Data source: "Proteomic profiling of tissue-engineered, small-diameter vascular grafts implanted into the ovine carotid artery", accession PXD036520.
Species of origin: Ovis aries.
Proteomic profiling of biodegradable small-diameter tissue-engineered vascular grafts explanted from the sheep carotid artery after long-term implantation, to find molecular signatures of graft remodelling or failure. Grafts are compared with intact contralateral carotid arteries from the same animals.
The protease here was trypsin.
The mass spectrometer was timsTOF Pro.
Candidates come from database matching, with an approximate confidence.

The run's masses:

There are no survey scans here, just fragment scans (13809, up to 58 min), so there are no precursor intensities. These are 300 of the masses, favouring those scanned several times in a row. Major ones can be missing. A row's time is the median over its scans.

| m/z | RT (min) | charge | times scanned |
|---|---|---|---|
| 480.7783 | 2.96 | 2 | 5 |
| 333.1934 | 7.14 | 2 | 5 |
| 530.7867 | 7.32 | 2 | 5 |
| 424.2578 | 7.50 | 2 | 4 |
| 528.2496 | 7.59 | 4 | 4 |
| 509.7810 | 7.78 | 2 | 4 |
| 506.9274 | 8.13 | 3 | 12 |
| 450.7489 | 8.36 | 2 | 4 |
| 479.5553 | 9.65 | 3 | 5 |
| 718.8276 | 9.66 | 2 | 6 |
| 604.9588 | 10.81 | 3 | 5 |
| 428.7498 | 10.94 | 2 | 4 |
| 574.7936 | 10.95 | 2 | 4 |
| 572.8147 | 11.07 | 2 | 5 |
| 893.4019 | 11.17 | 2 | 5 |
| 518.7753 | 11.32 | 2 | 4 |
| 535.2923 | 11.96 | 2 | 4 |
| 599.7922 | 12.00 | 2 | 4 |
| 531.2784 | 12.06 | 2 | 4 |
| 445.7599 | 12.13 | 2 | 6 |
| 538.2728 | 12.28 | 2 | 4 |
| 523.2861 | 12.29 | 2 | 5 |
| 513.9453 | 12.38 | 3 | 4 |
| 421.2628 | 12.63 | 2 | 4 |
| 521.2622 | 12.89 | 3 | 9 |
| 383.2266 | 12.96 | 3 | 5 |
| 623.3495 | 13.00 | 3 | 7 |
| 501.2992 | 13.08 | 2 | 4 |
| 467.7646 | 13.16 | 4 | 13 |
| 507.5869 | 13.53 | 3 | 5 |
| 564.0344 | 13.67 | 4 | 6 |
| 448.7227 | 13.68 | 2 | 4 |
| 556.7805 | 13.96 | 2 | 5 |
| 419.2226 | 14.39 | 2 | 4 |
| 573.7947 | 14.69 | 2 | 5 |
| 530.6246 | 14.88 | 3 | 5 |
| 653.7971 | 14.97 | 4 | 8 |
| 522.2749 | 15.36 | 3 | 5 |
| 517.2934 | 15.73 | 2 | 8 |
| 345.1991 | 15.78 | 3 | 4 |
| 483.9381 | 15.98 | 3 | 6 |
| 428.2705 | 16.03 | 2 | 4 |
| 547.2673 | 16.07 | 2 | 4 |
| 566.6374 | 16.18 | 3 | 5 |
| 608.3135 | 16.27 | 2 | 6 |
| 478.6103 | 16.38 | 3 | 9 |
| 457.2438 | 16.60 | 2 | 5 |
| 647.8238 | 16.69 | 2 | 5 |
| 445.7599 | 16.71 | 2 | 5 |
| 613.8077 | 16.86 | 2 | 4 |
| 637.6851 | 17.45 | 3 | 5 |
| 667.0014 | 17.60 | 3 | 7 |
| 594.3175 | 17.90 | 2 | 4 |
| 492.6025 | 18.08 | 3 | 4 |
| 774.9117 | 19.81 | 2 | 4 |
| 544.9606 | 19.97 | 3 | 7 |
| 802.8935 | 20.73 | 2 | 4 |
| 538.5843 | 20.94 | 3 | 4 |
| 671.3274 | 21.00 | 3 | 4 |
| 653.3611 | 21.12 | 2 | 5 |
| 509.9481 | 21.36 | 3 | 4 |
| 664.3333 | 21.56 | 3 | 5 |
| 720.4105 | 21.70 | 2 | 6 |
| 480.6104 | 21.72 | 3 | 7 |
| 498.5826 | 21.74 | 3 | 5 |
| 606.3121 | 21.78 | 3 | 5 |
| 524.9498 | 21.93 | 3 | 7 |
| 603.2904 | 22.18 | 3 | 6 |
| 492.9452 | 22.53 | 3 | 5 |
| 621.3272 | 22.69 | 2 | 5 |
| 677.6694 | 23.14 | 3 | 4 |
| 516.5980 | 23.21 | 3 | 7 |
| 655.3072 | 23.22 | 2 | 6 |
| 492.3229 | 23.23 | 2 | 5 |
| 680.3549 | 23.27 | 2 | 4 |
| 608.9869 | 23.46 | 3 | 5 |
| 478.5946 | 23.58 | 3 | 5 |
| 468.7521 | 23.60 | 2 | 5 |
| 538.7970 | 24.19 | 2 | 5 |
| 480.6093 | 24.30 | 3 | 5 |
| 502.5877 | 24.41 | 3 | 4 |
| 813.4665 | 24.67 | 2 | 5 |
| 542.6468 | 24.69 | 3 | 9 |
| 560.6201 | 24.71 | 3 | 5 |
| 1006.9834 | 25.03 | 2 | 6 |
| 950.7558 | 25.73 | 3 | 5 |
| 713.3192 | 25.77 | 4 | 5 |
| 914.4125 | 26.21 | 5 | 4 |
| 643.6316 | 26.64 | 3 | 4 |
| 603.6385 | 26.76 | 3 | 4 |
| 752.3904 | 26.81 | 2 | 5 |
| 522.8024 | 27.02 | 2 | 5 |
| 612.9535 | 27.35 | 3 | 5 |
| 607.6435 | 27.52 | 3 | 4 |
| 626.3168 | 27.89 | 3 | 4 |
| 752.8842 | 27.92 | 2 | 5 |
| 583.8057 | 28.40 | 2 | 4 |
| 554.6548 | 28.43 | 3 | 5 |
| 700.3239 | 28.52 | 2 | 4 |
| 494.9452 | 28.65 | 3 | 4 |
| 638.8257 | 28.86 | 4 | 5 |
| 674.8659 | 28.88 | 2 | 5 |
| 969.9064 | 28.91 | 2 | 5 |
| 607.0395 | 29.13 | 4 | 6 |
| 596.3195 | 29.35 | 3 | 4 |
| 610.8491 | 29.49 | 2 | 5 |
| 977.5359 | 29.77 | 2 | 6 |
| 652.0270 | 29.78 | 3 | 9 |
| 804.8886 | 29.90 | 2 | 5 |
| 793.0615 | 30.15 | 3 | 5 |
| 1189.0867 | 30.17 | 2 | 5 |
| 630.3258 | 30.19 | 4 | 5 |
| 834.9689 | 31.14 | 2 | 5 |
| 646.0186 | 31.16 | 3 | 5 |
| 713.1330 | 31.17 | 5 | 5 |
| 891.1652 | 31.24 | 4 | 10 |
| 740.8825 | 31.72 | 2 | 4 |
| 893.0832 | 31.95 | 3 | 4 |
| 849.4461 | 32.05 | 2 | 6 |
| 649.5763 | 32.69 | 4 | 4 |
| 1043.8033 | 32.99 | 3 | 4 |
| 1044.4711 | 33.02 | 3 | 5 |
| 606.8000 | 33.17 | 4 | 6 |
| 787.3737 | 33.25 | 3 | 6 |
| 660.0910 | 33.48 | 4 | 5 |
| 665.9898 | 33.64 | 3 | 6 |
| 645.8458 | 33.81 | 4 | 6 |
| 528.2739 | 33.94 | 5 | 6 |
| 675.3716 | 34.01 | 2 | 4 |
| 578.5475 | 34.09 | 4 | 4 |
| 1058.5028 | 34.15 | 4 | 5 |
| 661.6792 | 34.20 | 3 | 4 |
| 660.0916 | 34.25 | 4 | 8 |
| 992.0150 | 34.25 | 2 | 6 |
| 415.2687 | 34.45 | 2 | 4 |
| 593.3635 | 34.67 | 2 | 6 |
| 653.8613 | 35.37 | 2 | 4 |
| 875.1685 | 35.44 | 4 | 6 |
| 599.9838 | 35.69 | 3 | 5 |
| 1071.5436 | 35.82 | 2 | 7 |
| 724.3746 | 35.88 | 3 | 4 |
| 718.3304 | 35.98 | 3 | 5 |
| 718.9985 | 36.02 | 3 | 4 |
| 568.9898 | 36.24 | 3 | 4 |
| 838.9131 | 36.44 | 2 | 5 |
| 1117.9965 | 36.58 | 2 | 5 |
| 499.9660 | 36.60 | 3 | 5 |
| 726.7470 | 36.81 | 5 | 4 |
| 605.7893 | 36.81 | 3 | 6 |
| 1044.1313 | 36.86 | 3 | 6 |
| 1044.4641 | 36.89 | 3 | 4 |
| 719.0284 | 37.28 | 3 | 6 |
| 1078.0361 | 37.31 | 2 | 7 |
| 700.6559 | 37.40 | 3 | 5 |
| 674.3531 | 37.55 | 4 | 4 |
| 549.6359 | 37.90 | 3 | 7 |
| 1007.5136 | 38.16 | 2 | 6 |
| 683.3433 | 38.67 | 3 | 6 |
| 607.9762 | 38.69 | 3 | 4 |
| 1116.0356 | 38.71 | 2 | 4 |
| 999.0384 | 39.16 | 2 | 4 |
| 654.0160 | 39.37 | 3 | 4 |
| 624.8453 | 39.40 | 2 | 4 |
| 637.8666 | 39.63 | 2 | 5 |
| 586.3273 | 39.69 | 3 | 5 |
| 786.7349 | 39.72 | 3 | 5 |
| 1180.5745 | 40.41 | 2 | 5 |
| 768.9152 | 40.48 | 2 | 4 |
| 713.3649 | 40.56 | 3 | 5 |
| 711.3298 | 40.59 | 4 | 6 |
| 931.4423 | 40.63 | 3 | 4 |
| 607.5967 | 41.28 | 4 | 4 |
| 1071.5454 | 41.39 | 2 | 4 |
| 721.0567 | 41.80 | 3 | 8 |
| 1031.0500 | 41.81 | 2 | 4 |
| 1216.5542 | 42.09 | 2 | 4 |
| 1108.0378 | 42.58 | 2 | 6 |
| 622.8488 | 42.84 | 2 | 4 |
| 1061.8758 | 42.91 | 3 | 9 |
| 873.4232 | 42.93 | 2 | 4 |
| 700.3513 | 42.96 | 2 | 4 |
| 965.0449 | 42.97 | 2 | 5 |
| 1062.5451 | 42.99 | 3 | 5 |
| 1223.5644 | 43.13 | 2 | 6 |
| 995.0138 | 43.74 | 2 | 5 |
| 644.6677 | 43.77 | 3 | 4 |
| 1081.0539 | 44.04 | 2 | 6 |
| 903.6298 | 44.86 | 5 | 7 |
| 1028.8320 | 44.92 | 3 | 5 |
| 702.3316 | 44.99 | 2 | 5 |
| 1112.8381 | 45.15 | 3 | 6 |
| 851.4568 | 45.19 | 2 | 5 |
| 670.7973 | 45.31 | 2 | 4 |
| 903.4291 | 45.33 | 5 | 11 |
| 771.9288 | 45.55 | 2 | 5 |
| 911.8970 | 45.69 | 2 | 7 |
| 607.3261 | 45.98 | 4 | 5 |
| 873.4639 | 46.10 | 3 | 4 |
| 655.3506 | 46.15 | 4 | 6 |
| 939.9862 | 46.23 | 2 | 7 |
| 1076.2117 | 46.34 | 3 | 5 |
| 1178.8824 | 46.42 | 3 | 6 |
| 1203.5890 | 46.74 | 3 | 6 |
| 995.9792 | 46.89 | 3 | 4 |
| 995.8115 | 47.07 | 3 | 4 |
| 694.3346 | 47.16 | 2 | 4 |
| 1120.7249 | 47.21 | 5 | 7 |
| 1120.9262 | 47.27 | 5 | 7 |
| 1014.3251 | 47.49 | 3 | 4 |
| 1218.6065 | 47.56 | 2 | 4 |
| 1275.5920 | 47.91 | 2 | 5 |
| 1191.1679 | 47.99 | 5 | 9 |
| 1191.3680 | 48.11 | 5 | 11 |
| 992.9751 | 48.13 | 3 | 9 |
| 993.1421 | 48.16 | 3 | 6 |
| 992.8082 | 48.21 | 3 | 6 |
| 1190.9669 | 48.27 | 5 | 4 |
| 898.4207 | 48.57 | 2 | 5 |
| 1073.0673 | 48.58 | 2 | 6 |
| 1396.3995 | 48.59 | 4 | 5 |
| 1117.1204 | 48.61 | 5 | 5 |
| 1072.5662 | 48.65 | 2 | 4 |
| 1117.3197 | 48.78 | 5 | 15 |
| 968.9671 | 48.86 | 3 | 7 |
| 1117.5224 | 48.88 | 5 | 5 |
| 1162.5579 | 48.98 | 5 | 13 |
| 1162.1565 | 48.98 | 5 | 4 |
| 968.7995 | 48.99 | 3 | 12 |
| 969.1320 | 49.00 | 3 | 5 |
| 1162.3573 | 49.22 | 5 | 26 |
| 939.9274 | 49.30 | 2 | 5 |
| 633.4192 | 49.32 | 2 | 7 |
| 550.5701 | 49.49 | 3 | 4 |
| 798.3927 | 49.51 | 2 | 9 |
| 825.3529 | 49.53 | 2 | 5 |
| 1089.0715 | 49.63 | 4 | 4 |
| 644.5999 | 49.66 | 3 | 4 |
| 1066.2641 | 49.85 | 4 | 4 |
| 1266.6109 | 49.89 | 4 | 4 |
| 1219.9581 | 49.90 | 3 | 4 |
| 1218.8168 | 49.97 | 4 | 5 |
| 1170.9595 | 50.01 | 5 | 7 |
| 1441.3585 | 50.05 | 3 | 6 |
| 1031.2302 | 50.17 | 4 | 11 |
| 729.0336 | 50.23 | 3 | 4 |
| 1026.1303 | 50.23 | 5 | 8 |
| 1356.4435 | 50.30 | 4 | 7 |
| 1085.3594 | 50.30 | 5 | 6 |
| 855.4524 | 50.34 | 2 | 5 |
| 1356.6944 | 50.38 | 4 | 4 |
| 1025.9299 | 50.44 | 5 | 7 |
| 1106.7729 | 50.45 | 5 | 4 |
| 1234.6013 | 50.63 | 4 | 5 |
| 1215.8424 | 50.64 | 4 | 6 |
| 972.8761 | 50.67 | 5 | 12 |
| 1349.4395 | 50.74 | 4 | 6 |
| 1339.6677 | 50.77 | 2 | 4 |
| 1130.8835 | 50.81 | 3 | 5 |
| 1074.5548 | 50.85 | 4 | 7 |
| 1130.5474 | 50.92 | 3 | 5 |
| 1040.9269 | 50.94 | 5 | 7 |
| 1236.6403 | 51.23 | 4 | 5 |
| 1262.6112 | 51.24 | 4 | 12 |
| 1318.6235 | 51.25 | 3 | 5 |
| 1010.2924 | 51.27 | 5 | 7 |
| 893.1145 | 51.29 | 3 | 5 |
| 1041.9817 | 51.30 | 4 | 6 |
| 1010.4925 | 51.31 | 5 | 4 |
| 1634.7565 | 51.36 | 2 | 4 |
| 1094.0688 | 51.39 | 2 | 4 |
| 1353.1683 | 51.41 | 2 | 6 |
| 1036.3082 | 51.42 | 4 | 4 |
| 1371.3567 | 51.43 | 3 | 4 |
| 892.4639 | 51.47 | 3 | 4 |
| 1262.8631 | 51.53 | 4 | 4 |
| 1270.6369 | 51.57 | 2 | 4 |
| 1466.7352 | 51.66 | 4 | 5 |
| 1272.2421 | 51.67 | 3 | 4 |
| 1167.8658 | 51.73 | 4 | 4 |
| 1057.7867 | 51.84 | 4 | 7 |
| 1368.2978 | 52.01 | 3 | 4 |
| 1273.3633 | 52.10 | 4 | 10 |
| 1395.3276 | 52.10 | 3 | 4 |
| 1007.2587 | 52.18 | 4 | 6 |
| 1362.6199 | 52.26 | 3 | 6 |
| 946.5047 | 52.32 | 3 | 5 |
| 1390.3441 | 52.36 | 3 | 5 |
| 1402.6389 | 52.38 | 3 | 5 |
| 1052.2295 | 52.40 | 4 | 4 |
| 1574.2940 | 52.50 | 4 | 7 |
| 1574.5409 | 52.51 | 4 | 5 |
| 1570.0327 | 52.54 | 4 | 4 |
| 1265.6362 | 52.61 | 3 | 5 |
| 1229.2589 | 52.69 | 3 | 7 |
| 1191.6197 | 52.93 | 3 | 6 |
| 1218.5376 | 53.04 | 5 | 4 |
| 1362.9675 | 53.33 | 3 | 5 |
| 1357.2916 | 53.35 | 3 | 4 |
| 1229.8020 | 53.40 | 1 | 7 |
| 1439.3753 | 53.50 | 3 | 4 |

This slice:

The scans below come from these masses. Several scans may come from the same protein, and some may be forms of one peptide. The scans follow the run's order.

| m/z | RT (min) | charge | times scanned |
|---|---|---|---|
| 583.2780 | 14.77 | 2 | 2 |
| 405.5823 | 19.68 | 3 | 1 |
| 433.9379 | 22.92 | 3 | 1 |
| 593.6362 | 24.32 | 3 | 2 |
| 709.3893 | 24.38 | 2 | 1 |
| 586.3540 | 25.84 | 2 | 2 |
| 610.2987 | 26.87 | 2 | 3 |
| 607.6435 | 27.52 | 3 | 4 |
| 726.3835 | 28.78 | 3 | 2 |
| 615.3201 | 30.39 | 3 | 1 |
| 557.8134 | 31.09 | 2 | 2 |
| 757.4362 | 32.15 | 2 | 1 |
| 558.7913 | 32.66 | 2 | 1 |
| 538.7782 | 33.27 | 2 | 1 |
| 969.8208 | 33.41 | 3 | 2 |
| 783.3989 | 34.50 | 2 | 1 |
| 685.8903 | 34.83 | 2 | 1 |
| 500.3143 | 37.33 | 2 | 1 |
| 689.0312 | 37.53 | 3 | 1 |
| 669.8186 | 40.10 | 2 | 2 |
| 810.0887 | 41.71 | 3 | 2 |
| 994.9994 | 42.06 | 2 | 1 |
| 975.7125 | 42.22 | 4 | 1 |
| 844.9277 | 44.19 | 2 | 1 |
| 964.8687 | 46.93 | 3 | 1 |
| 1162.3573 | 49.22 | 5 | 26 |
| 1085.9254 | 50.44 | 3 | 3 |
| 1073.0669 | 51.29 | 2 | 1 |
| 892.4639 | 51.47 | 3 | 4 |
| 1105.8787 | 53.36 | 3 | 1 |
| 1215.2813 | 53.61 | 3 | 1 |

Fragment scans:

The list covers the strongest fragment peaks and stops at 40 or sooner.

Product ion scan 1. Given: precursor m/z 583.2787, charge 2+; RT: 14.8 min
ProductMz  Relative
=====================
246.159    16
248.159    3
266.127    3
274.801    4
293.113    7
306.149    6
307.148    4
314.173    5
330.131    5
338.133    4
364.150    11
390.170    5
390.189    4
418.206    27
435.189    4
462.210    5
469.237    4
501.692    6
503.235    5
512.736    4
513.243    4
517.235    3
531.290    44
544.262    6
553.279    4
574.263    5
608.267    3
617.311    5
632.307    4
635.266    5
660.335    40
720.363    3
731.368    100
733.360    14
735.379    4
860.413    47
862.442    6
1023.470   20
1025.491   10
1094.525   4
Likeliest peptide: AAYEAELGDAR (high)
Protein: Prelamin-A/C (JEQ12_000979, A0A836APU3)
Fragment ions: 246.159 is y2+ +AR, 418.206 is y4+ +GD, 531.290 is y5+ +L, 660.335 is y6+ +E, 731.368 is y7+ +A, 860.413 is y8+ +E, 1023.470 is y9+ +Y, 1094.525 is y10+ +A, 306.149 is b3+ +AAY, 435.189 is b4+ +E, 635.266 is b6+ +AE, 503.235 is y9-H2O++, 574.263 is precursor-H2O++, 293.113 is internal YE, 314.173 is internal AEL, 330.131 is internal EAE, 364.150 is internal AYE

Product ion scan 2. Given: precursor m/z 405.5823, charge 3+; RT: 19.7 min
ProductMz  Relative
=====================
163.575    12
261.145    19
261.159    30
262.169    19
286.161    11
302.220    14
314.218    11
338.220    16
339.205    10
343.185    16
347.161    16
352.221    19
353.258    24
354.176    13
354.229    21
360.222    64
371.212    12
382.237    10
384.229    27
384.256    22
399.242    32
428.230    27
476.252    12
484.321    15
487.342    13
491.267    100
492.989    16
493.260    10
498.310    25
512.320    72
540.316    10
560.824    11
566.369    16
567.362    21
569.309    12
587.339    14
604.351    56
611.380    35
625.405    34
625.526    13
Likeliest peptide: VKGVGGIIMVNK (high)
Protein: Isoaspartyl peptidase/L-asparaginase (JEQ12_011131, A0A835ZXD8)
Fragment ions: 261.159 is y2+ +NK, 360.222 is y3+ +V, 491.267 is y4+ +M, 604.351 is y5+ +I, 384.256 is b4+, 498.310 is b6+ +GG, 611.380 is b7+ +I, 354.229 is b8-NH3++

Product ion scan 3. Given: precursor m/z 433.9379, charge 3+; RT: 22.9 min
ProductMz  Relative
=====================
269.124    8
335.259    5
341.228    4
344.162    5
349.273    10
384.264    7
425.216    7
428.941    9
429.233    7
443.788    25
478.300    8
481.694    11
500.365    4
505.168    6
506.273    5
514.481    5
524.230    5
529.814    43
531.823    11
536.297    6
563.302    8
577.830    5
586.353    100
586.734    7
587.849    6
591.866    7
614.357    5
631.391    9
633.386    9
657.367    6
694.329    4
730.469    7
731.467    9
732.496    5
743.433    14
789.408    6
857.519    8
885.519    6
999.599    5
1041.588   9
Likeliest peptide: KIGDRVMVLIR (high)
Protein: Synaptic vesicle membrane protein VAT-1 homolog (JEQ12_002706, A0A6P7EIR5)
Fragment ions: 500.365 is y4+, 631.391 is y5+ +M, 730.469 is y6+ +V, 443.788 is y7++ +R, 529.814 is y9++ +GD, 586.353 is y10++ +I, 384.264 is y3-NH3+, 1041.588 is y9-NH3+, 577.830 is y10-NH3++

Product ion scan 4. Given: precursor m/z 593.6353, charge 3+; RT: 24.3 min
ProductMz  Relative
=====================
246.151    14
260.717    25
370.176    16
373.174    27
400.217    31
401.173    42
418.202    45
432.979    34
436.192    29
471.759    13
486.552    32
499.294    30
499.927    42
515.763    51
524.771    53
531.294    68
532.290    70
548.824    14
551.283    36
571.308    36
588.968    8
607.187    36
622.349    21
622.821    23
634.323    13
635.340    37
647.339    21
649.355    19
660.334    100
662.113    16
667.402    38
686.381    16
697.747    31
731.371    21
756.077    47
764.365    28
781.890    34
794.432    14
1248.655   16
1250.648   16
Against scan 1, this peptide measures about 613.34 Da heavier. The peaks in common include that scan's y4+, y5+, y6+ and y7+.
Likeliest peptide: EVSGIKAAYEAELGDAR (fairly high)
Protein: Prelamin-A/C (JEQ12_000979, A0A836APU3)
Fragment ions: 418.202 is y4+, 531.294 is y5+ +L, 660.334 is y6+ +E, 731.371 is y7+ +A, 373.174 is b4+, 524.771 is b10++, 401.173 is y4-NH3+, 515.763 is b10-H2O++, 551.283 is b11-H2O++

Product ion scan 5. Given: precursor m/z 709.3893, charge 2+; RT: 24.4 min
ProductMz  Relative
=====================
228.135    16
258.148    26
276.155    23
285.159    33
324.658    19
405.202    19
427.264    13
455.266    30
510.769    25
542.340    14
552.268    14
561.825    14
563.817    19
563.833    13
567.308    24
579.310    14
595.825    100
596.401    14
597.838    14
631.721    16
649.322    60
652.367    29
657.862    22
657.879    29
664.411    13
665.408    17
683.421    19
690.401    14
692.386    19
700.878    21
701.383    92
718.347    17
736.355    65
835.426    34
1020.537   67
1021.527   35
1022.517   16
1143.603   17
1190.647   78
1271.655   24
Likeliest peptide: NLGIGKVSPFEEK (high)
Protein: Malate dehydrogenase (JEQ12_012624, A0A6P3EED1)
Fragment ions: 276.155 is y2+ +EK, 405.202 is y3+ +E, 552.268 is y4+ +F, 649.322 is y5+ +P, 736.355 is y6+ +S, 835.426 is y7+ +V, 1020.537 is y9+ +GK, 510.769 is y9++, 567.308 is y10++ +I, 1190.647 is y11+ +G, 595.825 is y11++, 652.367 is y12++ +L, 228.135 is b2+ +NL, 285.159 is b3+ +G, 455.266 is b5+ +IG, 1271.655 is b12+, 258.148 is y2-H2O+, 718.347 is y6-H2O+, 664.411 is b7-H2O+, 665.408 is b7-NH3+, 427.264 is a5+, 700.878 is precursor-NH3++

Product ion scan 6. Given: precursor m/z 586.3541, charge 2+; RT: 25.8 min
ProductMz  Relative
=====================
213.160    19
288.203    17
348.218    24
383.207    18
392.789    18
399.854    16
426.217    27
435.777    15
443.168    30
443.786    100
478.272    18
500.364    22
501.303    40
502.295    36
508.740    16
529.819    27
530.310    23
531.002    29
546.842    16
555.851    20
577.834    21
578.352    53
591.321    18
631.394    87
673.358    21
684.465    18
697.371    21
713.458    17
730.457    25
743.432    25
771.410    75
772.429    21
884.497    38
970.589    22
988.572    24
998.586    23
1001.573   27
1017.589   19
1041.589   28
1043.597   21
Against scan 3, the neutral mass is about 128.10 Da lighter. Shared peaks include scan 3's y4+, y5+, y6+, y7++ and y9++.
Likeliest peptide: IGDRVMVLIR (high)
Protein: Synaptic vesicle membrane protein VAT-1 homolog (JEQ12_002706, A0A6P7EIR5)
Fragment ions: 288.203 is y2+ +IR, 500.364 is y4+ +VL, 631.394 is y5+ +M, 730.457 is y6+ +V, 443.786 is y7++ +R, 1001.573 is y8+ +D, 501.303 is y8++, 529.819 is y9++ +G, 771.410 is b7+, 884.497 is b8+ +L, 1041.589 is y9-NH3+, 577.834 is precursor-NH3++, 213.160 is internal VL

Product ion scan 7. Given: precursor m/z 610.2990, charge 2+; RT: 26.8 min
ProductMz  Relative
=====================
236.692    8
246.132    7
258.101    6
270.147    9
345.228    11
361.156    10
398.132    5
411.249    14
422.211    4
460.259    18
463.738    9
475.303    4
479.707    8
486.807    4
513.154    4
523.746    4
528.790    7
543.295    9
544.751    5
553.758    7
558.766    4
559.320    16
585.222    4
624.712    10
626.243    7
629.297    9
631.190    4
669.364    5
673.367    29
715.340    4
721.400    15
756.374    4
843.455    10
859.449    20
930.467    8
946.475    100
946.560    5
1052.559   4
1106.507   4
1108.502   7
Likeliest peptide: IC[Carbamidomethyl]SWNVDGLR (high)
Protein: Apurinic/apyrimidinic endodeoxyribonuclease 1 (APEX1, A0AC11BK90)
Fragment ions: 345.228 is y3+ +GLR, 460.259 is y4+ +D, 559.320 is y5+ +V, 673.367 is y6+ +N, 859.449 is y7+ +W, 946.475 is y8+ +S, 1106.507 is y9+ +C[Carbamidomethyl], 553.758 is y9++, 361.156 is b3+ +IC[Carbamidomethyl]S, 544.751 is y9-H2O++, 246.132 is a2+

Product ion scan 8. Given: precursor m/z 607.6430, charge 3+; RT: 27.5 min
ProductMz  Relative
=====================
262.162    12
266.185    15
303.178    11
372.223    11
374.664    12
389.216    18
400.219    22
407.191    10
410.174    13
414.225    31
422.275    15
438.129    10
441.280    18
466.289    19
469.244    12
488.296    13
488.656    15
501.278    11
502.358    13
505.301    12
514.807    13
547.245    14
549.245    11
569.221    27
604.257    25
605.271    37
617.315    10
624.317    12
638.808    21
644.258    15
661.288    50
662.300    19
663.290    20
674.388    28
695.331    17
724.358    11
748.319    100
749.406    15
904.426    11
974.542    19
Likeliest peptide: DKGILFVGSGVSGGEDGAR (fairly high)
Protein: 6-phosphogluconate dehydrogenase, decarboxylating (PGD, P00349)
Fragment ions: 303.178 is y3+ +GAR, 547.245 is y5+ +ED, 604.257 is y6+ +G, 661.288 is y7+ +G, 748.319 is y8+ +S, 374.664 is y8++, 904.426 is y10+ +GV, 674.388 is b6+, 974.542 is b10+, 644.258 is y7-NH3+, 638.808 is y14-H2O++, 695.331 is y15-H2O++

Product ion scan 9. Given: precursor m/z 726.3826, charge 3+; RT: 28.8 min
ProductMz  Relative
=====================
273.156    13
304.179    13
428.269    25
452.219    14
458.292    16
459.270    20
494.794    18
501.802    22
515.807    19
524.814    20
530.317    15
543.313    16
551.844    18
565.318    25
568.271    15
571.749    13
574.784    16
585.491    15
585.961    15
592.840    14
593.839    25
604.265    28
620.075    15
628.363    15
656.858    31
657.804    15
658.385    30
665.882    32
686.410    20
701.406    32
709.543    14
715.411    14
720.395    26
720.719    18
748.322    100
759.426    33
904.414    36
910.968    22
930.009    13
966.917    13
Compared with scan 8, this peptide measures about 356.22 Da heavier. The peaks in common include scan 8's y6+, y8+ and y10+.
Likeliest peptide: DLKDKGILFVGSGVSGGEDGAR (fairly high)
Protein: 6-phosphogluconate dehydrogenase, decarboxylating (PGD, P00349)
Fragment ions: 604.265 is y6+, 748.322 is y8+ +SG, 904.414 is y10+ +GV, 910.968 is y19++, 515.807 is b9++, 593.839 is b11++ +VG, 665.882 is b13++ +SG, 715.411 is b14++ +V, 628.363 is b12-H2O++, 656.858 is b13-H2O++

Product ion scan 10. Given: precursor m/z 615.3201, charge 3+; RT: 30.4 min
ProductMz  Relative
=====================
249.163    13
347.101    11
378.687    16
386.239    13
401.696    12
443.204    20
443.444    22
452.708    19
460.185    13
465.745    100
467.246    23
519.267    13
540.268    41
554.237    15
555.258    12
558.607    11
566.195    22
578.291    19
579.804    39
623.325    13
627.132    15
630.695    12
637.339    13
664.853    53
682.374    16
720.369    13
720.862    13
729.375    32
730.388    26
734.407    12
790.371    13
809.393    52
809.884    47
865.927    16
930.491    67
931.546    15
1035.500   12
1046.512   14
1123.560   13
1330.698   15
Likeliest peptide: LLC[Carbamidomethyl]EGLLDPQC[Carbamidomethyl]RLEK (fairly high)
Protein: Ribonuclease/angiogenin inhibitor 1 (RNH1, A0AC11CXZ0)
Fragment ions: 930.491 is y7+, 465.745 is y7++, 579.804 is y9++ +LD, 664.853 is y11++ +GL, 729.375 is y12++ +E, 809.393 is y13++ +C[Carbamidomethyl], 865.927 is y14++ +L, 720.369 is y12-H2O++, 720.862 is y12-NH3++, 555.258 is b5-H2O+, 347.101 is internal C[Carbamidomethyl]EG, 460.185 is internal LC[Carbamidomethyl]EG

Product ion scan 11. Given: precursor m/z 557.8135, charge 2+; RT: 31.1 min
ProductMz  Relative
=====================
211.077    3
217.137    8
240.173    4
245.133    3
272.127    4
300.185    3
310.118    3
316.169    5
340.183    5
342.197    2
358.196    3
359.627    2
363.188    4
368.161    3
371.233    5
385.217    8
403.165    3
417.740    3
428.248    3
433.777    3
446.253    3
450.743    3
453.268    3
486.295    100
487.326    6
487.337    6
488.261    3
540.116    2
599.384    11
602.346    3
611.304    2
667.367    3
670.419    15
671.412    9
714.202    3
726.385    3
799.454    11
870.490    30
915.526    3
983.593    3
Likeliest peptide: MIAEAIPELK (high)
Protein: Malate dehydrogenase (JEQ12_012624, A0A6P3EED1)
Fragment ions: 486.295 is y4+, 599.384 is y5+ +I, 670.419 is y6+ +A, 799.454 is y7+ +E, 870.490 is y8+ +A, 983.593 is y9+ +I, 245.133 is b2+ +MI, 316.169 is b3+ +A, 726.385 is b7+, 371.233 is y3-H2O+, 217.137 is a2+, 272.127 is internal AEA

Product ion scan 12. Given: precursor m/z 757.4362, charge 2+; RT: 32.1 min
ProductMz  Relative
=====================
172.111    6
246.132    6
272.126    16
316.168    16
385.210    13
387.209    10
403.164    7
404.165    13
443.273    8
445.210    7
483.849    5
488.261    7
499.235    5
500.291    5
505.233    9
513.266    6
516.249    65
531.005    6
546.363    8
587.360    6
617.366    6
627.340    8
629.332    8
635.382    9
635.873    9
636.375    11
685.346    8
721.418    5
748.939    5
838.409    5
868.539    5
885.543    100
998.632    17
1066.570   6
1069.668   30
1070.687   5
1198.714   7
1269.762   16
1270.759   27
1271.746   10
Against scan 11, the neutral mass is about 399.25 Da heavier. The peaks in common include that scan's b3+. Shifted by that mass: scan 11's y4+ to 885.543 (y8+ here), y5+ to 998.632 (y9+ here), y6+ to 1069.668 (y10+ here), y7+ to 1198.714 (y11+ here), y8+ to 1269.762 (y12+ here).
Likeliest peptide: MIAEAIPELKASIK (fairly high)
Protein: Malate dehydrogenase (JEQ12_012624, A0A6P3EED1)
Fragment ions: 546.363 is y5+, 885.543 is y8+ +PEL, 443.273 is y8++, 998.632 is y9+ +I, 1069.668 is y10+ +A, 1198.714 is y11+ +E, 1269.762 is y12+ +A, 635.382 is y12++, 316.168 is b3+ +MIA, 445.210 is b4+ +E, 516.249 is b5+ +A, 629.332 is b6+ +I, 272.126 is internal AEA, 385.210 is internal IAEA

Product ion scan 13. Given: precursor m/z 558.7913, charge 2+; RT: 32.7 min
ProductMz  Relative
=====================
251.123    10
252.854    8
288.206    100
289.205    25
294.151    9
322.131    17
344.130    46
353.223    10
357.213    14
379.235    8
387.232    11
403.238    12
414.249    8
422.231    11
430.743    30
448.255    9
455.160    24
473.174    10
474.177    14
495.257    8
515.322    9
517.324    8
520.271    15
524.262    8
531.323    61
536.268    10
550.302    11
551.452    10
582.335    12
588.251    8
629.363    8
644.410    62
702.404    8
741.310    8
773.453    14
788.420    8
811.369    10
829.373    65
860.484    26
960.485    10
Likeliest peptide: C[Pyro-carbamidomethyl]ISELKDIR (medium)
Protein: Plectin (PLEC, A0AC11DDR3), if the peptide is right
Fragment ions: 288.206 is y2+ +IR, 403.238 is y3+ +D, 531.323 is y4+ +K, 644.410 is y5+ +L, 773.453 is y6+ +E, 387.232 is y6++, 860.484 is y7+ +S, 430.743 is y7++, 344.130 is b3+ +C[Pyro-carbamidomethyl]IS, 473.174 is b4+ +E, 829.373 is b7+ +LKD, 422.231 is y7-NH3++, 455.160 is b4-H2O+, 811.369 is b7-H2O+, 357.213 is internal LKD

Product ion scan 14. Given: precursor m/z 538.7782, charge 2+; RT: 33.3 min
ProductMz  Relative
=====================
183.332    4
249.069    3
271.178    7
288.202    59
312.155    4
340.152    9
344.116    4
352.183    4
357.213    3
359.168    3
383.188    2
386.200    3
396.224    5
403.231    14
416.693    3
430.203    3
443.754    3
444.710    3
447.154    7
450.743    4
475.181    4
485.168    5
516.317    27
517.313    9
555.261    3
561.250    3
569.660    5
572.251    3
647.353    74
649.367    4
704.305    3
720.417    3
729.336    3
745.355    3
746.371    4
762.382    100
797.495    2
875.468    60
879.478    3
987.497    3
Likeliest peptide: unknown
Some peaks fit a peptide that may have been co-isolated: AEIDMLDIR/2 at m/z 538.28, with 288.202 is y2+, 403.231 is y3+, 516.317 is y4+, 647.353 is y5+, 762.382 is y6+, 875.468 is y7+

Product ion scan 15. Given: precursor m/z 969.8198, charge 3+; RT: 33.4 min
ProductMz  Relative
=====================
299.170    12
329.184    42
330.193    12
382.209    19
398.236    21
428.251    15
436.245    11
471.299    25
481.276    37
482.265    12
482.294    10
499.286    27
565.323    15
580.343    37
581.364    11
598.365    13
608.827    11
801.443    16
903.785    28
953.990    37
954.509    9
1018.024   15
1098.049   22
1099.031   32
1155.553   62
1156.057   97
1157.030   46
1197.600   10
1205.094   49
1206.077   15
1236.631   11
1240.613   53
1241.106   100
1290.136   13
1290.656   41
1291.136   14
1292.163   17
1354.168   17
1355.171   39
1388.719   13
Likeliest peptide: TVGAVAVDC[Carbamidomethyl]QGNLAYATSTGGIVNKMPGR (fairly high)
Protein: Isoaspartyl peptidase/L-asparaginase (JEQ12_011131, A0A835ZXD8)
Fragment ions: 801.443 is y7+, 608.827 is y12++, 1388.719 is y14+ +AT, 953.990 is y19++, 1018.024 is y20++ +Q, 1098.049 is y21++ +C[Carbamidomethyl], 1155.553 is y22++ +D, 1205.094 is y23++ +V, 1240.613 is y24++ +A, 1354.168 is y27++ +GAV, 329.184 is b4+, 428.251 is b5+ +V, 499.286 is b6+ +A, 598.365 is b7+ +V, 1290.136 is b26++, 954.509 is y9-NH3+, 481.276 is b6-H2O+, 580.343 is b7-H2O+, 299.170 is internal NLA, 1156.057 is y22++ M+1, 1241.106 is y24++ M+1

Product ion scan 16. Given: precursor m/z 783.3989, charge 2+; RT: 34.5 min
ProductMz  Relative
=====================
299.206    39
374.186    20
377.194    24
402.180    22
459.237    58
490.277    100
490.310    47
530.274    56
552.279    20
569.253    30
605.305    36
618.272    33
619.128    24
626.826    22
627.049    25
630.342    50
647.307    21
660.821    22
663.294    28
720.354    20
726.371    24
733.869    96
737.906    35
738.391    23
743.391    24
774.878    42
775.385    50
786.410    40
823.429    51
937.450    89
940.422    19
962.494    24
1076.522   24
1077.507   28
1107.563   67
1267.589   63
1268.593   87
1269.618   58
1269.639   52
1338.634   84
Likeliest peptide: VKAC[Carbamidomethyl]GLNFADLMAR (high)
Protein: Synaptic vesicle membrane protein VAT-1 homolog (JEQ12_002706, A0A6P7EIR5)
Fragment ions: 377.194 is y3+ +MAR, 490.277 is y4+ +L, 605.305 is y5+ +D, 823.429 is y7+ +FA, 937.450 is y8+ +N, 1107.563 is y10+ +GL, 1267.589 is y11+ +C[Carbamidomethyl], 1338.634 is y12+ +A, 733.869 is y13++ +K, 299.206 is b3+ +VKA, 459.237 is b4+ +C[Carbamidomethyl], 743.391 is b7+ +GLN, 1076.522 is b10+ +FAD, 660.821 is b12++ +LM, 726.371 is b7-NH3+, 774.878 is precursor-NH3++, 402.180 is internal AC[Carbamidomethyl]GL, 775.385 is precursor-NH3++ M+1, 1268.593 is y11+ M+1

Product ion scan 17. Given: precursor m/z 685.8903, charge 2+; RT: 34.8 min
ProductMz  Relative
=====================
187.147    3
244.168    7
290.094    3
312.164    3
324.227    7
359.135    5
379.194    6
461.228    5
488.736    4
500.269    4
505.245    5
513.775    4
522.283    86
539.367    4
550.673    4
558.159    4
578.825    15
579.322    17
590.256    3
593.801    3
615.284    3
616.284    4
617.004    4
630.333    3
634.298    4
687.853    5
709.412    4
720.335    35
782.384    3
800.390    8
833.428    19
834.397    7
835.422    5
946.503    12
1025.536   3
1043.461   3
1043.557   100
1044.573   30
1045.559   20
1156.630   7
Likeliest peptide: TIIPLISQC[Carbamidomethyl]TPK (high)
Protein: Malate dehydrogenase (JEQ12_012624, A0A6P3EED1)
Fragment ions: 244.168 is y2+ +PK, 505.245 is y4+ +C[Carbamidomethyl]T, 720.335 is y6+ +SQ, 833.428 is y7+ +I, 946.503 is y8+ +L, 1043.557 is y9+ +P, 522.283 is y9++, 1156.630 is y10+ +I, 578.825 is y10++, 616.284 is y5-NH3+, 1025.536 is y9-H2O+, 513.775 is y9-NH3++, 187.147 is a2+, 324.227 is internal IIP, 579.322 is y10++ M+1

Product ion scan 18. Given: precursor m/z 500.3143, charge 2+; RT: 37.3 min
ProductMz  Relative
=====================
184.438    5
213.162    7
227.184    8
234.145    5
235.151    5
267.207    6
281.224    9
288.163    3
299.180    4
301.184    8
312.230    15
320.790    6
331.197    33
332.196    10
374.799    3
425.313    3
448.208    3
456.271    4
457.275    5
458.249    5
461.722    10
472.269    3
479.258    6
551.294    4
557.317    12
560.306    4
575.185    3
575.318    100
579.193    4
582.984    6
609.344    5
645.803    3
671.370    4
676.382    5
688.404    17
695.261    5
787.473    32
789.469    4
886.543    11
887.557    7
Likeliest peptide: LVVLPFPSK (high)
Protein: Cystatin fetuin-B-type domain-containing protein (JEQ12_001512, A0A6P3E512)
Fragment ions: 234.145 is y2+ +SK, 331.197 is y3+ +P, 575.318 is y5+ +PF, 288.163 is y5++, 688.404 is y6+ +L, 787.473 is y7+ +V, 886.543 is y8+ +V, 213.162 is b2+ +LV, 312.230 is b3+ +V, 425.313 is b4+ +L, 557.317 is y5-H2O+, 671.370 is y6-NH3+

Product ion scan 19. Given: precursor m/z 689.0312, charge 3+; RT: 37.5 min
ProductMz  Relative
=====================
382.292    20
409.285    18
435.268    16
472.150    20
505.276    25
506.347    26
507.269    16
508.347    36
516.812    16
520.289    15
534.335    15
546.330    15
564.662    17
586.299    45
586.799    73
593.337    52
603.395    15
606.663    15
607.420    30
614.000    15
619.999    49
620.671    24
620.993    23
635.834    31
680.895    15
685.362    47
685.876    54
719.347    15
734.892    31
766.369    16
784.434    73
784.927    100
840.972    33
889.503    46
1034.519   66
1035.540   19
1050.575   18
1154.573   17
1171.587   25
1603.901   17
Likeliest peptide: [Acetyl]-MNPIVVVVHGGGASSISKDR (fairly high)
Protein: Isoaspartyl peptidase/L-asparaginase (JEQ12_011131, A0A835ZXD8)
Fragment ions: 505.276 is y4+, 1034.519 is y11+, 1171.587 is y12+ +H, 586.299 is y12++, 635.834 is y13++ +V, 685.362 is y14++ +V, 734.892 is y15++ +V, 784.434 is y16++ +V, 840.972 is y17++ +I, 889.503 is y18++ +P, 593.337 is y18+++, 1154.573 is y12-NH3+, 409.285 is internal PIVV, 607.420 is internal PIVVVV

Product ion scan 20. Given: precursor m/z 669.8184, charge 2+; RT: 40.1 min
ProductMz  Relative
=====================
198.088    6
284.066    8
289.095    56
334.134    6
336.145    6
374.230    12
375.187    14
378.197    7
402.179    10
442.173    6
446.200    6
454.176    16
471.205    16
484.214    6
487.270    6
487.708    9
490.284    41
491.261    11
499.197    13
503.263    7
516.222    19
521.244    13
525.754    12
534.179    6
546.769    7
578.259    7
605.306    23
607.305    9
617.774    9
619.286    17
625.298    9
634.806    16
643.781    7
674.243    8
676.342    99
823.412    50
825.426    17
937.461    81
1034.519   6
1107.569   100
Relative to scan 16, this peptide measures about 227.16 Da lighter. The peaks in common include that scan's y4+, y5+, y7+, y8+ and y10+. Shifted by that mass: scan 16's b7+ to 516.222 (b5+ here).
Likeliest peptide: AC[Carbamidomethyl]GLNFADLMAR (high)
Protein: Synaptic vesicle membrane protein VAT-1 homolog (JEQ12_002706, A0A6P7EIR5)
Fragment ions: 490.284 is y4+, 605.306 is y5+ +D, 676.342 is y6+ +A, 823.412 is y7+ +F, 937.461 is y8+ +N, 1107.569 is y10+ +GL, 289.095 is b3+ +AC[Carbamidomethyl]G, 402.179 is b4+ +L, 516.222 is b5+ +N, 625.298 is y11-H2O++, 499.197 is b5-NH3+

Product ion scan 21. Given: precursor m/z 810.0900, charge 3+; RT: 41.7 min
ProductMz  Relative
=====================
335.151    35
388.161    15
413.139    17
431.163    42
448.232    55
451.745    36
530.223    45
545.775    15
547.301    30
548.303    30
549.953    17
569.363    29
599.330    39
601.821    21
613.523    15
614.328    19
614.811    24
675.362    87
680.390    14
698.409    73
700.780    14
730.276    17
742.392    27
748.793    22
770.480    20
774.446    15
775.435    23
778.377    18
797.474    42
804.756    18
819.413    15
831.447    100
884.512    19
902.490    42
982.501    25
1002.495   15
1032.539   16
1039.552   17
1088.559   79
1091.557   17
Likeliest peptide: DLKELVVSNNDIGEAGVQVLC[Carbamidomethyl]R (high)
Protein: Ribonuclease/angiogenin inhibitor 1 (RNH1, A0AC11CXZ0)
Fragment ions: 335.151 is y2+ +C[Carbamidomethyl]R, 448.232 is y3+ +L, 547.301 is y4+ +V, 675.362 is y5+ +Q, 831.447 is y7+ +GV, 902.490 is y8+ +A, 451.745 is y8++, 1088.559 is y10+ +GE, 599.330 is b5+, 698.409 is b6+ +V, 797.474 is b7+ +V, 884.512 is b8+ +S, 1091.557 is y20-H2O++, 680.390 is b6-H2O+, 819.413 is b16-NH3++, 982.501 is b19-NH3++

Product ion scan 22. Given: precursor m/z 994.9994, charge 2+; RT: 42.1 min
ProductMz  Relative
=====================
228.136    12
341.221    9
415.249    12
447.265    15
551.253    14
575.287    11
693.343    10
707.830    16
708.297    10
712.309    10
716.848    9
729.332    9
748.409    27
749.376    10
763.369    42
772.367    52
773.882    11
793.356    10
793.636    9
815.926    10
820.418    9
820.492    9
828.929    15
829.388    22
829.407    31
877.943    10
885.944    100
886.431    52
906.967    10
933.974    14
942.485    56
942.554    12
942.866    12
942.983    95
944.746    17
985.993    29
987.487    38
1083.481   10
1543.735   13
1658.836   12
Likeliest peptide: DGKLHSGIDFGDTSIINLS (low)
Protein: Isoaspartyl peptidase/L-asparaginase (JEQ12_011131, A0A835ZXD8), if the peptide is right
Fragment ions: 1543.735 is b15+, 772.367 is b15++, 828.929 is b16++ +I, 885.944 is b17++ +N, 942.485 is b18++ +L, 763.369 is b15-H2O++, 820.418 is b16-NH3++, 933.974 is b18-NH3++, 985.993 is precursor-H2O++, 341.221 is internal IIN, 942.983 is b18++ M+1

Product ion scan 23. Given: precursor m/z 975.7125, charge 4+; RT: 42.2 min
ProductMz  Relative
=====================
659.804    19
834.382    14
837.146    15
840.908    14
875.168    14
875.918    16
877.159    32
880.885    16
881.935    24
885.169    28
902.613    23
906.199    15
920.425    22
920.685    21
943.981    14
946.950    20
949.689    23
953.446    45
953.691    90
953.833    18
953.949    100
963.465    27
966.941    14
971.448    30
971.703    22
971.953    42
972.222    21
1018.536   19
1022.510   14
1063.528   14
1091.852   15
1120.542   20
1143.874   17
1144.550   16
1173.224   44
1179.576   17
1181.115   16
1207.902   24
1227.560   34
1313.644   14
Likeliest peptide: DYFGAHTYELLAKPGQFIHTNWTGHGGSVSSSSYNA (very low)
Protein: 6-phosphogluconate dehydrogenase, decarboxylating (PGD, P00349), if the peptide is right
Fragment ions: 1207.902 is y34+++, 946.950 is y35++++ +Y, 1120.542 is b31+++, 971.448 is precursor-NH3++++, 971.703 is precursor-NH3++++ M+1, 971.953 is precursor-NH3++++ M+2

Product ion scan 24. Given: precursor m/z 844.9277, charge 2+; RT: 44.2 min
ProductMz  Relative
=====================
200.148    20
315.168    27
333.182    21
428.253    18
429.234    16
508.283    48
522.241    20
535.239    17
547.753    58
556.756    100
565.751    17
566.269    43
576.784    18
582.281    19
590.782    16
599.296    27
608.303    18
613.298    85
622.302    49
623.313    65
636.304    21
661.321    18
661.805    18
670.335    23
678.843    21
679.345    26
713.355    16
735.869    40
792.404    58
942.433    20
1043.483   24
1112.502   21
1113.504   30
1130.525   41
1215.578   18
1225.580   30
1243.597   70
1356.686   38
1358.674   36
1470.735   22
Likeliest peptide: LHSGIDFGDTSIINLS (high)
Protein: Isoaspartyl peptidase/L-asparaginase (JEQ12_011131, A0A835ZXD8)
Fragment ions: 333.182 is y3+ +NLS, 508.283 is b5+, 623.313 is b6+ +D, 942.433 is b9+ +FGD, 1043.483 is b10+ +T, 522.241 is b10++, 1130.525 is b11+ +S, 565.751 is b11++, 1243.597 is b12+ +I, 622.302 is b12++, 1356.686 is b13+ +I, 678.843 is b13++, 1470.735 is b14+ +N, 735.869 is b14++, 792.404 is b15++ +L, 315.168 is y3-H2O+, 428.253 is y4-H2O+, 429.234 is y4-NH3+, 1112.502 is b11-H2O+, 556.756 is b11-H2O++, 1225.580 is b12-H2O+, 613.298 is b12-H2O++, 679.345 is b13++ M+1

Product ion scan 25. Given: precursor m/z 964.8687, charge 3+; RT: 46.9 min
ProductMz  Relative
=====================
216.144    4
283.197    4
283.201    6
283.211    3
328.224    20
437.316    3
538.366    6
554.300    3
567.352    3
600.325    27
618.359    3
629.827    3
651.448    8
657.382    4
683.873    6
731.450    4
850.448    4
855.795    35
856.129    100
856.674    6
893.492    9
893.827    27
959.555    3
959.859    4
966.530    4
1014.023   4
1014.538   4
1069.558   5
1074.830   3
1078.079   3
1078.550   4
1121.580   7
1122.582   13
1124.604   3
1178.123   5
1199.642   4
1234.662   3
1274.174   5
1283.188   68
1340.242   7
Likeliest peptide: TIIPLISQC[Carbamidomethyl]TPKVELPQDQLATLTGR (fairly high)
Protein: Malate dehydrogenase (JEQ12_012624, A0A6P3EED1)
Fragment ions: 618.359 is y6+, 731.450 is y7+ +L, 1199.642 is y11+, 600.325 is y11++, 1014.023 is y18++, 1078.079 is y19++ +Q, 1121.580 is y20++ +S, 1178.123 is y21++ +I, 1234.662 is y22++ +L, 1283.188 is y23++ +P, 855.795 is y23+++, 893.492 is y24+++ +I, 328.224 is b3+ +TII, 538.366 is b5+ +PL, 651.448 is b6+ +I, 1069.558 is y19-NH3++, 1274.174 is y23-H2O++, 437.316 is internal IIPL, 567.352 is internal PKVEL, 856.129 is y23+++ M+1

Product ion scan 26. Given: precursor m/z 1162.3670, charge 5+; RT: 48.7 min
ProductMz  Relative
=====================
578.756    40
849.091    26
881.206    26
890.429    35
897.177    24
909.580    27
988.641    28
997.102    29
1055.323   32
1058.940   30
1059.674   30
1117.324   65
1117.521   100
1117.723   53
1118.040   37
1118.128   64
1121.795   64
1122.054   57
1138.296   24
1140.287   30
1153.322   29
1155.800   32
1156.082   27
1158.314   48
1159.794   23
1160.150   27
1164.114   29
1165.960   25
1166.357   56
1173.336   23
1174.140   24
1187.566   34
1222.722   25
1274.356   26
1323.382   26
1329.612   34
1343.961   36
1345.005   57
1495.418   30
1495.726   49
Likeliest peptide: unknown

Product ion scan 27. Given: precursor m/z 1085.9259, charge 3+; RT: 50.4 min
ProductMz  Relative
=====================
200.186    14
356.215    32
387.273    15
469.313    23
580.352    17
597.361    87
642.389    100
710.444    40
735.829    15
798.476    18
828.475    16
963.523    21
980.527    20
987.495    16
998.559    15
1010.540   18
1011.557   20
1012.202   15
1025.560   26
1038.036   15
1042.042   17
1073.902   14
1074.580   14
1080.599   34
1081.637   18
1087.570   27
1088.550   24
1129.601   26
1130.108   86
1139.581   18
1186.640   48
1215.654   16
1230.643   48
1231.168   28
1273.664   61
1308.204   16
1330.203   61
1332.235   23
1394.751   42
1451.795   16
Likeliest peptide: LLELQLSSNPLGDAGVHVLC[Carbamidomethyl]QALGQPGTVLR (fairly high)
Protein: Ribonuclease/angiogenin inhibitor 1 (RNH1, A0AC11CXZ0)
Fragment ions: 387.273 is y3+ +VLR, 642.389 is y6+ +PGT, 1129.601 is y22++, 1186.640 is y23++ +N, 1273.664 is y25++ +SS, 1330.203 is y26++ +L, 1010.540 is y29+++ +ELQ, 356.215 is b3+ +LLE, 597.361 is b5+ +LQ, 710.444 is b6+ +L, 998.559 is b9+ +SSN, 1451.795 is b14+, 1394.751 is y13-H2O+, 980.527 is b9-H2O+

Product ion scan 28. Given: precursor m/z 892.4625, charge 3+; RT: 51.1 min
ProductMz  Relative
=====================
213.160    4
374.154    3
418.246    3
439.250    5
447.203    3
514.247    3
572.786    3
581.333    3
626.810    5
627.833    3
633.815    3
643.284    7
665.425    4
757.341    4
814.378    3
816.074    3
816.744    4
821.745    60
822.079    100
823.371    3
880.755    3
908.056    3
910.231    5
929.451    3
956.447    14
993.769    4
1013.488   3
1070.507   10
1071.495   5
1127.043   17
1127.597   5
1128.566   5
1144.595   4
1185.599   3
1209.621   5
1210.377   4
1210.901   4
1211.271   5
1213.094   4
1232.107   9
Likeliest peptide: LVPLLDIGDIIIDGGNSEYRDTMR (fairly high)
Protein: 6-phosphogluconate dehydrogenase, decarboxylating (PGD, P00349)
Fragment ions: 643.284 is y11++, 757.341 is y13++ +ID, 956.447 is y17++, 1070.507 is y19++ +DI, 1127.043 is y20++ +L, 1232.107 is y22++ +PL, 821.745 is y22+++, 213.160 is b2+ +LV, 1185.599 is b22++, 822.079 is y22+++ M+1

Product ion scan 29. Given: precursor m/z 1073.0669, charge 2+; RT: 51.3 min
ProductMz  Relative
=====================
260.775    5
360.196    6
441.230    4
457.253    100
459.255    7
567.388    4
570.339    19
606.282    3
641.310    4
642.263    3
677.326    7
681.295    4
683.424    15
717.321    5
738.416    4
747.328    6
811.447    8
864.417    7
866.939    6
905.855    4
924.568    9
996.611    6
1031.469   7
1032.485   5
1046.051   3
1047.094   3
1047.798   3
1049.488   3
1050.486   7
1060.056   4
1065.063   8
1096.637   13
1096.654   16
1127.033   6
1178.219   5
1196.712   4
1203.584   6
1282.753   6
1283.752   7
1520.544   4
Likeliest peptide: TWWNQFSVTALQLLPANR (fairly high)
Protein: Synaptic vesicle membrane protein VAT-1 homolog (JEQ12_002706, A0A6P7EIR5)
Fragment ions: 457.253 is y4+, 570.339 is y5+ +L, 683.424 is y6+ +L, 924.568 is y8+ +LQ, 1096.654 is y10+ +TA, 1282.753 is y12+ +SV, 1049.488 is b8+, 1031.469 is b8-H2O+, 1283.752 is y12+ M+1

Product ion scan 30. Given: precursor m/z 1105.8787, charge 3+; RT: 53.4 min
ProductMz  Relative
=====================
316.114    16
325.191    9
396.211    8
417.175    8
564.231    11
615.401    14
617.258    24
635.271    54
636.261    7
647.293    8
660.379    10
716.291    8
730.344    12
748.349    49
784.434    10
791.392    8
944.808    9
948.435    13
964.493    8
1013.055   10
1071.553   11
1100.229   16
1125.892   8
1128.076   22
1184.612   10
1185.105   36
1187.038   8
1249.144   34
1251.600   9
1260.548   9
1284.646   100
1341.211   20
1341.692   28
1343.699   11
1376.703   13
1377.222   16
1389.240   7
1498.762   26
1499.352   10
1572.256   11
Likeliest peptide: TAFDEAIAELDTLNEDSYKDSTLIMQLLR (fairly high)
Protein: Tyrosine 3-monooxygenase/tryptophan 5-monooxygenase activation protein theta (YWHAQ, A0AC11B8A6)
Fragment ions: 660.379 is y5+, 784.434 is y13++, 1128.076 is y19++, 1184.612 is y20++ +L, 1249.144 is y21++ +E, 1284.646 is y22++ +A, 1341.211 is y23++ +I, 1376.703 is y24++ +A, 1498.762 is y26++ +DE, 1572.256 is y27++ +F, 564.231 is b5+, 635.271 is b6+ +A, 748.349 is b7+ +I, 948.435 is b9+ +AE, 417.175 is b4-H2O+, 617.258 is b6-H2O+, 730.344 is b7-H2O+, 316.114 is internal DEA

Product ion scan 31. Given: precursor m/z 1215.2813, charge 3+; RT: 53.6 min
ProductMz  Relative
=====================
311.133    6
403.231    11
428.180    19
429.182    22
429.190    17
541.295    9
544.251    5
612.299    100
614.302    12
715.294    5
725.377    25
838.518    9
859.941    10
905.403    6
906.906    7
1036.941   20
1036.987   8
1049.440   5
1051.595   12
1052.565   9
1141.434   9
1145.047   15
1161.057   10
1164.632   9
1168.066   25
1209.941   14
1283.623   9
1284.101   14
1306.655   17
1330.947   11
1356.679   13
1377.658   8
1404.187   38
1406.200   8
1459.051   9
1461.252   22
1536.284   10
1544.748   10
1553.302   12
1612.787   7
Likeliest peptide: [Acetyl]-AQADIALIGLAVMGQNLILNM[Oxidation]NDHGFVVC[Carbamidomethyl]AFNR (low)
Protein: 6-phosphogluconate dehydrogenase, decarboxylating (PGD, P00349), if the peptide is right
Fragment ions: 905.403 is y15++, 1168.066 is y20++, 428.180 is b4+, 612.299 is b6+ +IA, 725.377 is b7+ +L, 403.231 is internal GFVV

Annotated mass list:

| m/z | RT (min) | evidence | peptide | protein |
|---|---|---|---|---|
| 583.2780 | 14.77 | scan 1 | AAYEAELGDAR | Prelamin-A/C (A0A836APU3) |
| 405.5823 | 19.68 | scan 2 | VKGVGGIIMVNK | Isoaspartyl peptidase/L-asparaginase (A0A835ZXD8) |
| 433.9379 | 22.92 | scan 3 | KIGDRVMVLIR | Synaptic vesicle membrane protein VAT-1 homolog (A0A6P7EIR5) |
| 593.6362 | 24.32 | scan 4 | EVSGIKAAYEAELGDAR | Prelamin-A/C (A0A836APU3) |
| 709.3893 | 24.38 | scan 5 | NLGIGKVSPFEEK | Malate dehydrogenase (A0A6P3EED1) |
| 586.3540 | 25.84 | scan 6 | IGDRVMVLIR | Synaptic vesicle membrane protein VAT-1 homolog (A0A6P7EIR5) |
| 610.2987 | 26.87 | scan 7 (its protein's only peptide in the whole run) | IC[Carbamidomethyl]SWNVDGLR | APEX1 (rests on one peptide) |
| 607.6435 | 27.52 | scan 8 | DKGILFVGSGVSGGEDGAR | PGD |
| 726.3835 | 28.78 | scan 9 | DLKDKGILFVGSGVSGGEDGAR | PGD |
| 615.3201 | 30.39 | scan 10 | LLC[Carbamidomethyl]EGLLDPQC[Carbamidomethyl]RLEK | RNH1 |
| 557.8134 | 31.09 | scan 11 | MIAEAIPELK | Malate dehydrogenase (A0A6P3EED1) |
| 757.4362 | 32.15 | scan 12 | MIAEAIPELKASIK | Malate dehydrogenase (A0A6P3EED1) |
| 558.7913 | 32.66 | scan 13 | C[Pyro-carbamidomethyl]ISELKDIR (uncertain) | PLEC, if the peptide is right |
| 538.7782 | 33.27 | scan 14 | unknown | - |
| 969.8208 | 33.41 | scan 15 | TVGAVAVDC[Carbamidomethyl]QGNLAYATSTGGIVNKMPGR | Isoaspartyl peptidase/L-asparaginase (A0A835ZXD8) |
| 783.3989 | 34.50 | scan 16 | VKAC[Carbamidomethyl]GLNFADLMAR | Synaptic vesicle membrane protein VAT-1 homolog (A0A6P7EIR5) |
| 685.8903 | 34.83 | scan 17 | TIIPLISQC[Carbamidomethyl]TPK | Malate dehydrogenase (A0A6P3EED1) |
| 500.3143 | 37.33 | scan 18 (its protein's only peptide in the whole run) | LVVLPFPSK | Cystatin fetuin-B-type domain-containing protein (A0A6P3E512) (rests on one peptide) |
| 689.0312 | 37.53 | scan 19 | [Acetyl]-MNPIVVVVHGGGASSISKDR | Isoaspartyl peptidase/L-asparaginase (A0A835ZXD8) |
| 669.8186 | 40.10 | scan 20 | AC[Carbamidomethyl]GLNFADLMAR | Synaptic vesicle membrane protein VAT-1 homolog (A0A6P7EIR5) |
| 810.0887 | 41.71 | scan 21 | DLKELVVSNNDIGEAGVQVLC[Carbamidomethyl]R | RNH1 |
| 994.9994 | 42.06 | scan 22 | DGKLHSGIDFGDTSIINLS (uncertain) | Isoaspartyl peptidase/L-asparaginase (A0A835ZXD8), if the peptide is right |
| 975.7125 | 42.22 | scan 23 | DYFGAHTYELLAKPGQFIHTNWTGHGGSVSSSSYNA (only a guess) | PGD, if the peptide is right |
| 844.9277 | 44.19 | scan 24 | LHSGIDFGDTSIINLS | Isoaspartyl peptidase/L-asparaginase (A0A835ZXD8) |
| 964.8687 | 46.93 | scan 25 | TIIPLISQC[Carbamidomethyl]TPKVELPQDQLATLTGR | Malate dehydrogenase (A0A6P3EED1) |
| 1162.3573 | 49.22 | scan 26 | unknown | - |
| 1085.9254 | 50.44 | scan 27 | LLELQLSSNPLGDAGVHVLC[Carbamidomethyl]QALGQPGTVLR | RNH1 |
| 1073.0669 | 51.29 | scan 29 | TWWNQFSVTALQLLPANR | Synaptic vesicle membrane protein VAT-1 homolog (A0A6P7EIR5) |
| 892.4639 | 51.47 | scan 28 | LVPLLDIGDIIIDGGNSEYRDTMR | PGD |
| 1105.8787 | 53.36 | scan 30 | TAFDEAIAELDTLNEDSYKDSTLIMQLLR | YWHAQ |
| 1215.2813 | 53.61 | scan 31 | [Acetyl]-AQADIALIGLAVMGQNLILNM[Oxidation]NDHGFVVC[Carbamidomethyl]AFNR (uncertain) | PGD, if the peptide is right |

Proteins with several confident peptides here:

- Scans 1 and 4: 2 peptides of Prelamin-A/C (JEQ12_000979, A0A836APU3). These scans cover residues 73-89 of its 1496 residues.
- Scans 2, 15, 19 and 24: 4 peptides of Isoaspartyl peptidase/L-asparaginase (JEQ12_011131, A0A835ZXD8). These scans cover residues 1-20, 169-197, 260-271 and 294-309 of its 309 residues. Scan 22 may belong here too.
- Scans 3, 6, 16, 20 and 29: 5 peptides of Synaptic vesicle membrane protein VAT-1 homolog (JEQ12_002706, A0A6P7EIR5). These scans cover residues 92-105, 138-148 and 313-330 of its 402 residues.
- Scans 5, 11, 12, 17 and 25: 5 peptides of Malate dehydrogenase (JEQ12_012624, A0A6P3EED1). These scans cover residues 204-229 and 302-328 of its 338 residues.
- Scans 8, 9 and 28: 3 peptides of 6-phosphogluconate dehydrogenase, decarboxylating (PGD, P00349). These scans cover residues 88-111 and 115-136 of its 483 residues. Scans 23 and 31 may belong here too.
- Scans 10, 21 and 27: 3 peptides of Ribonuclease/angiogenin inhibitor 1 (RNH1, A0AC11CXZ0). These scans cover residues 186-200, 225-246 and 397-427 of its 515 residues.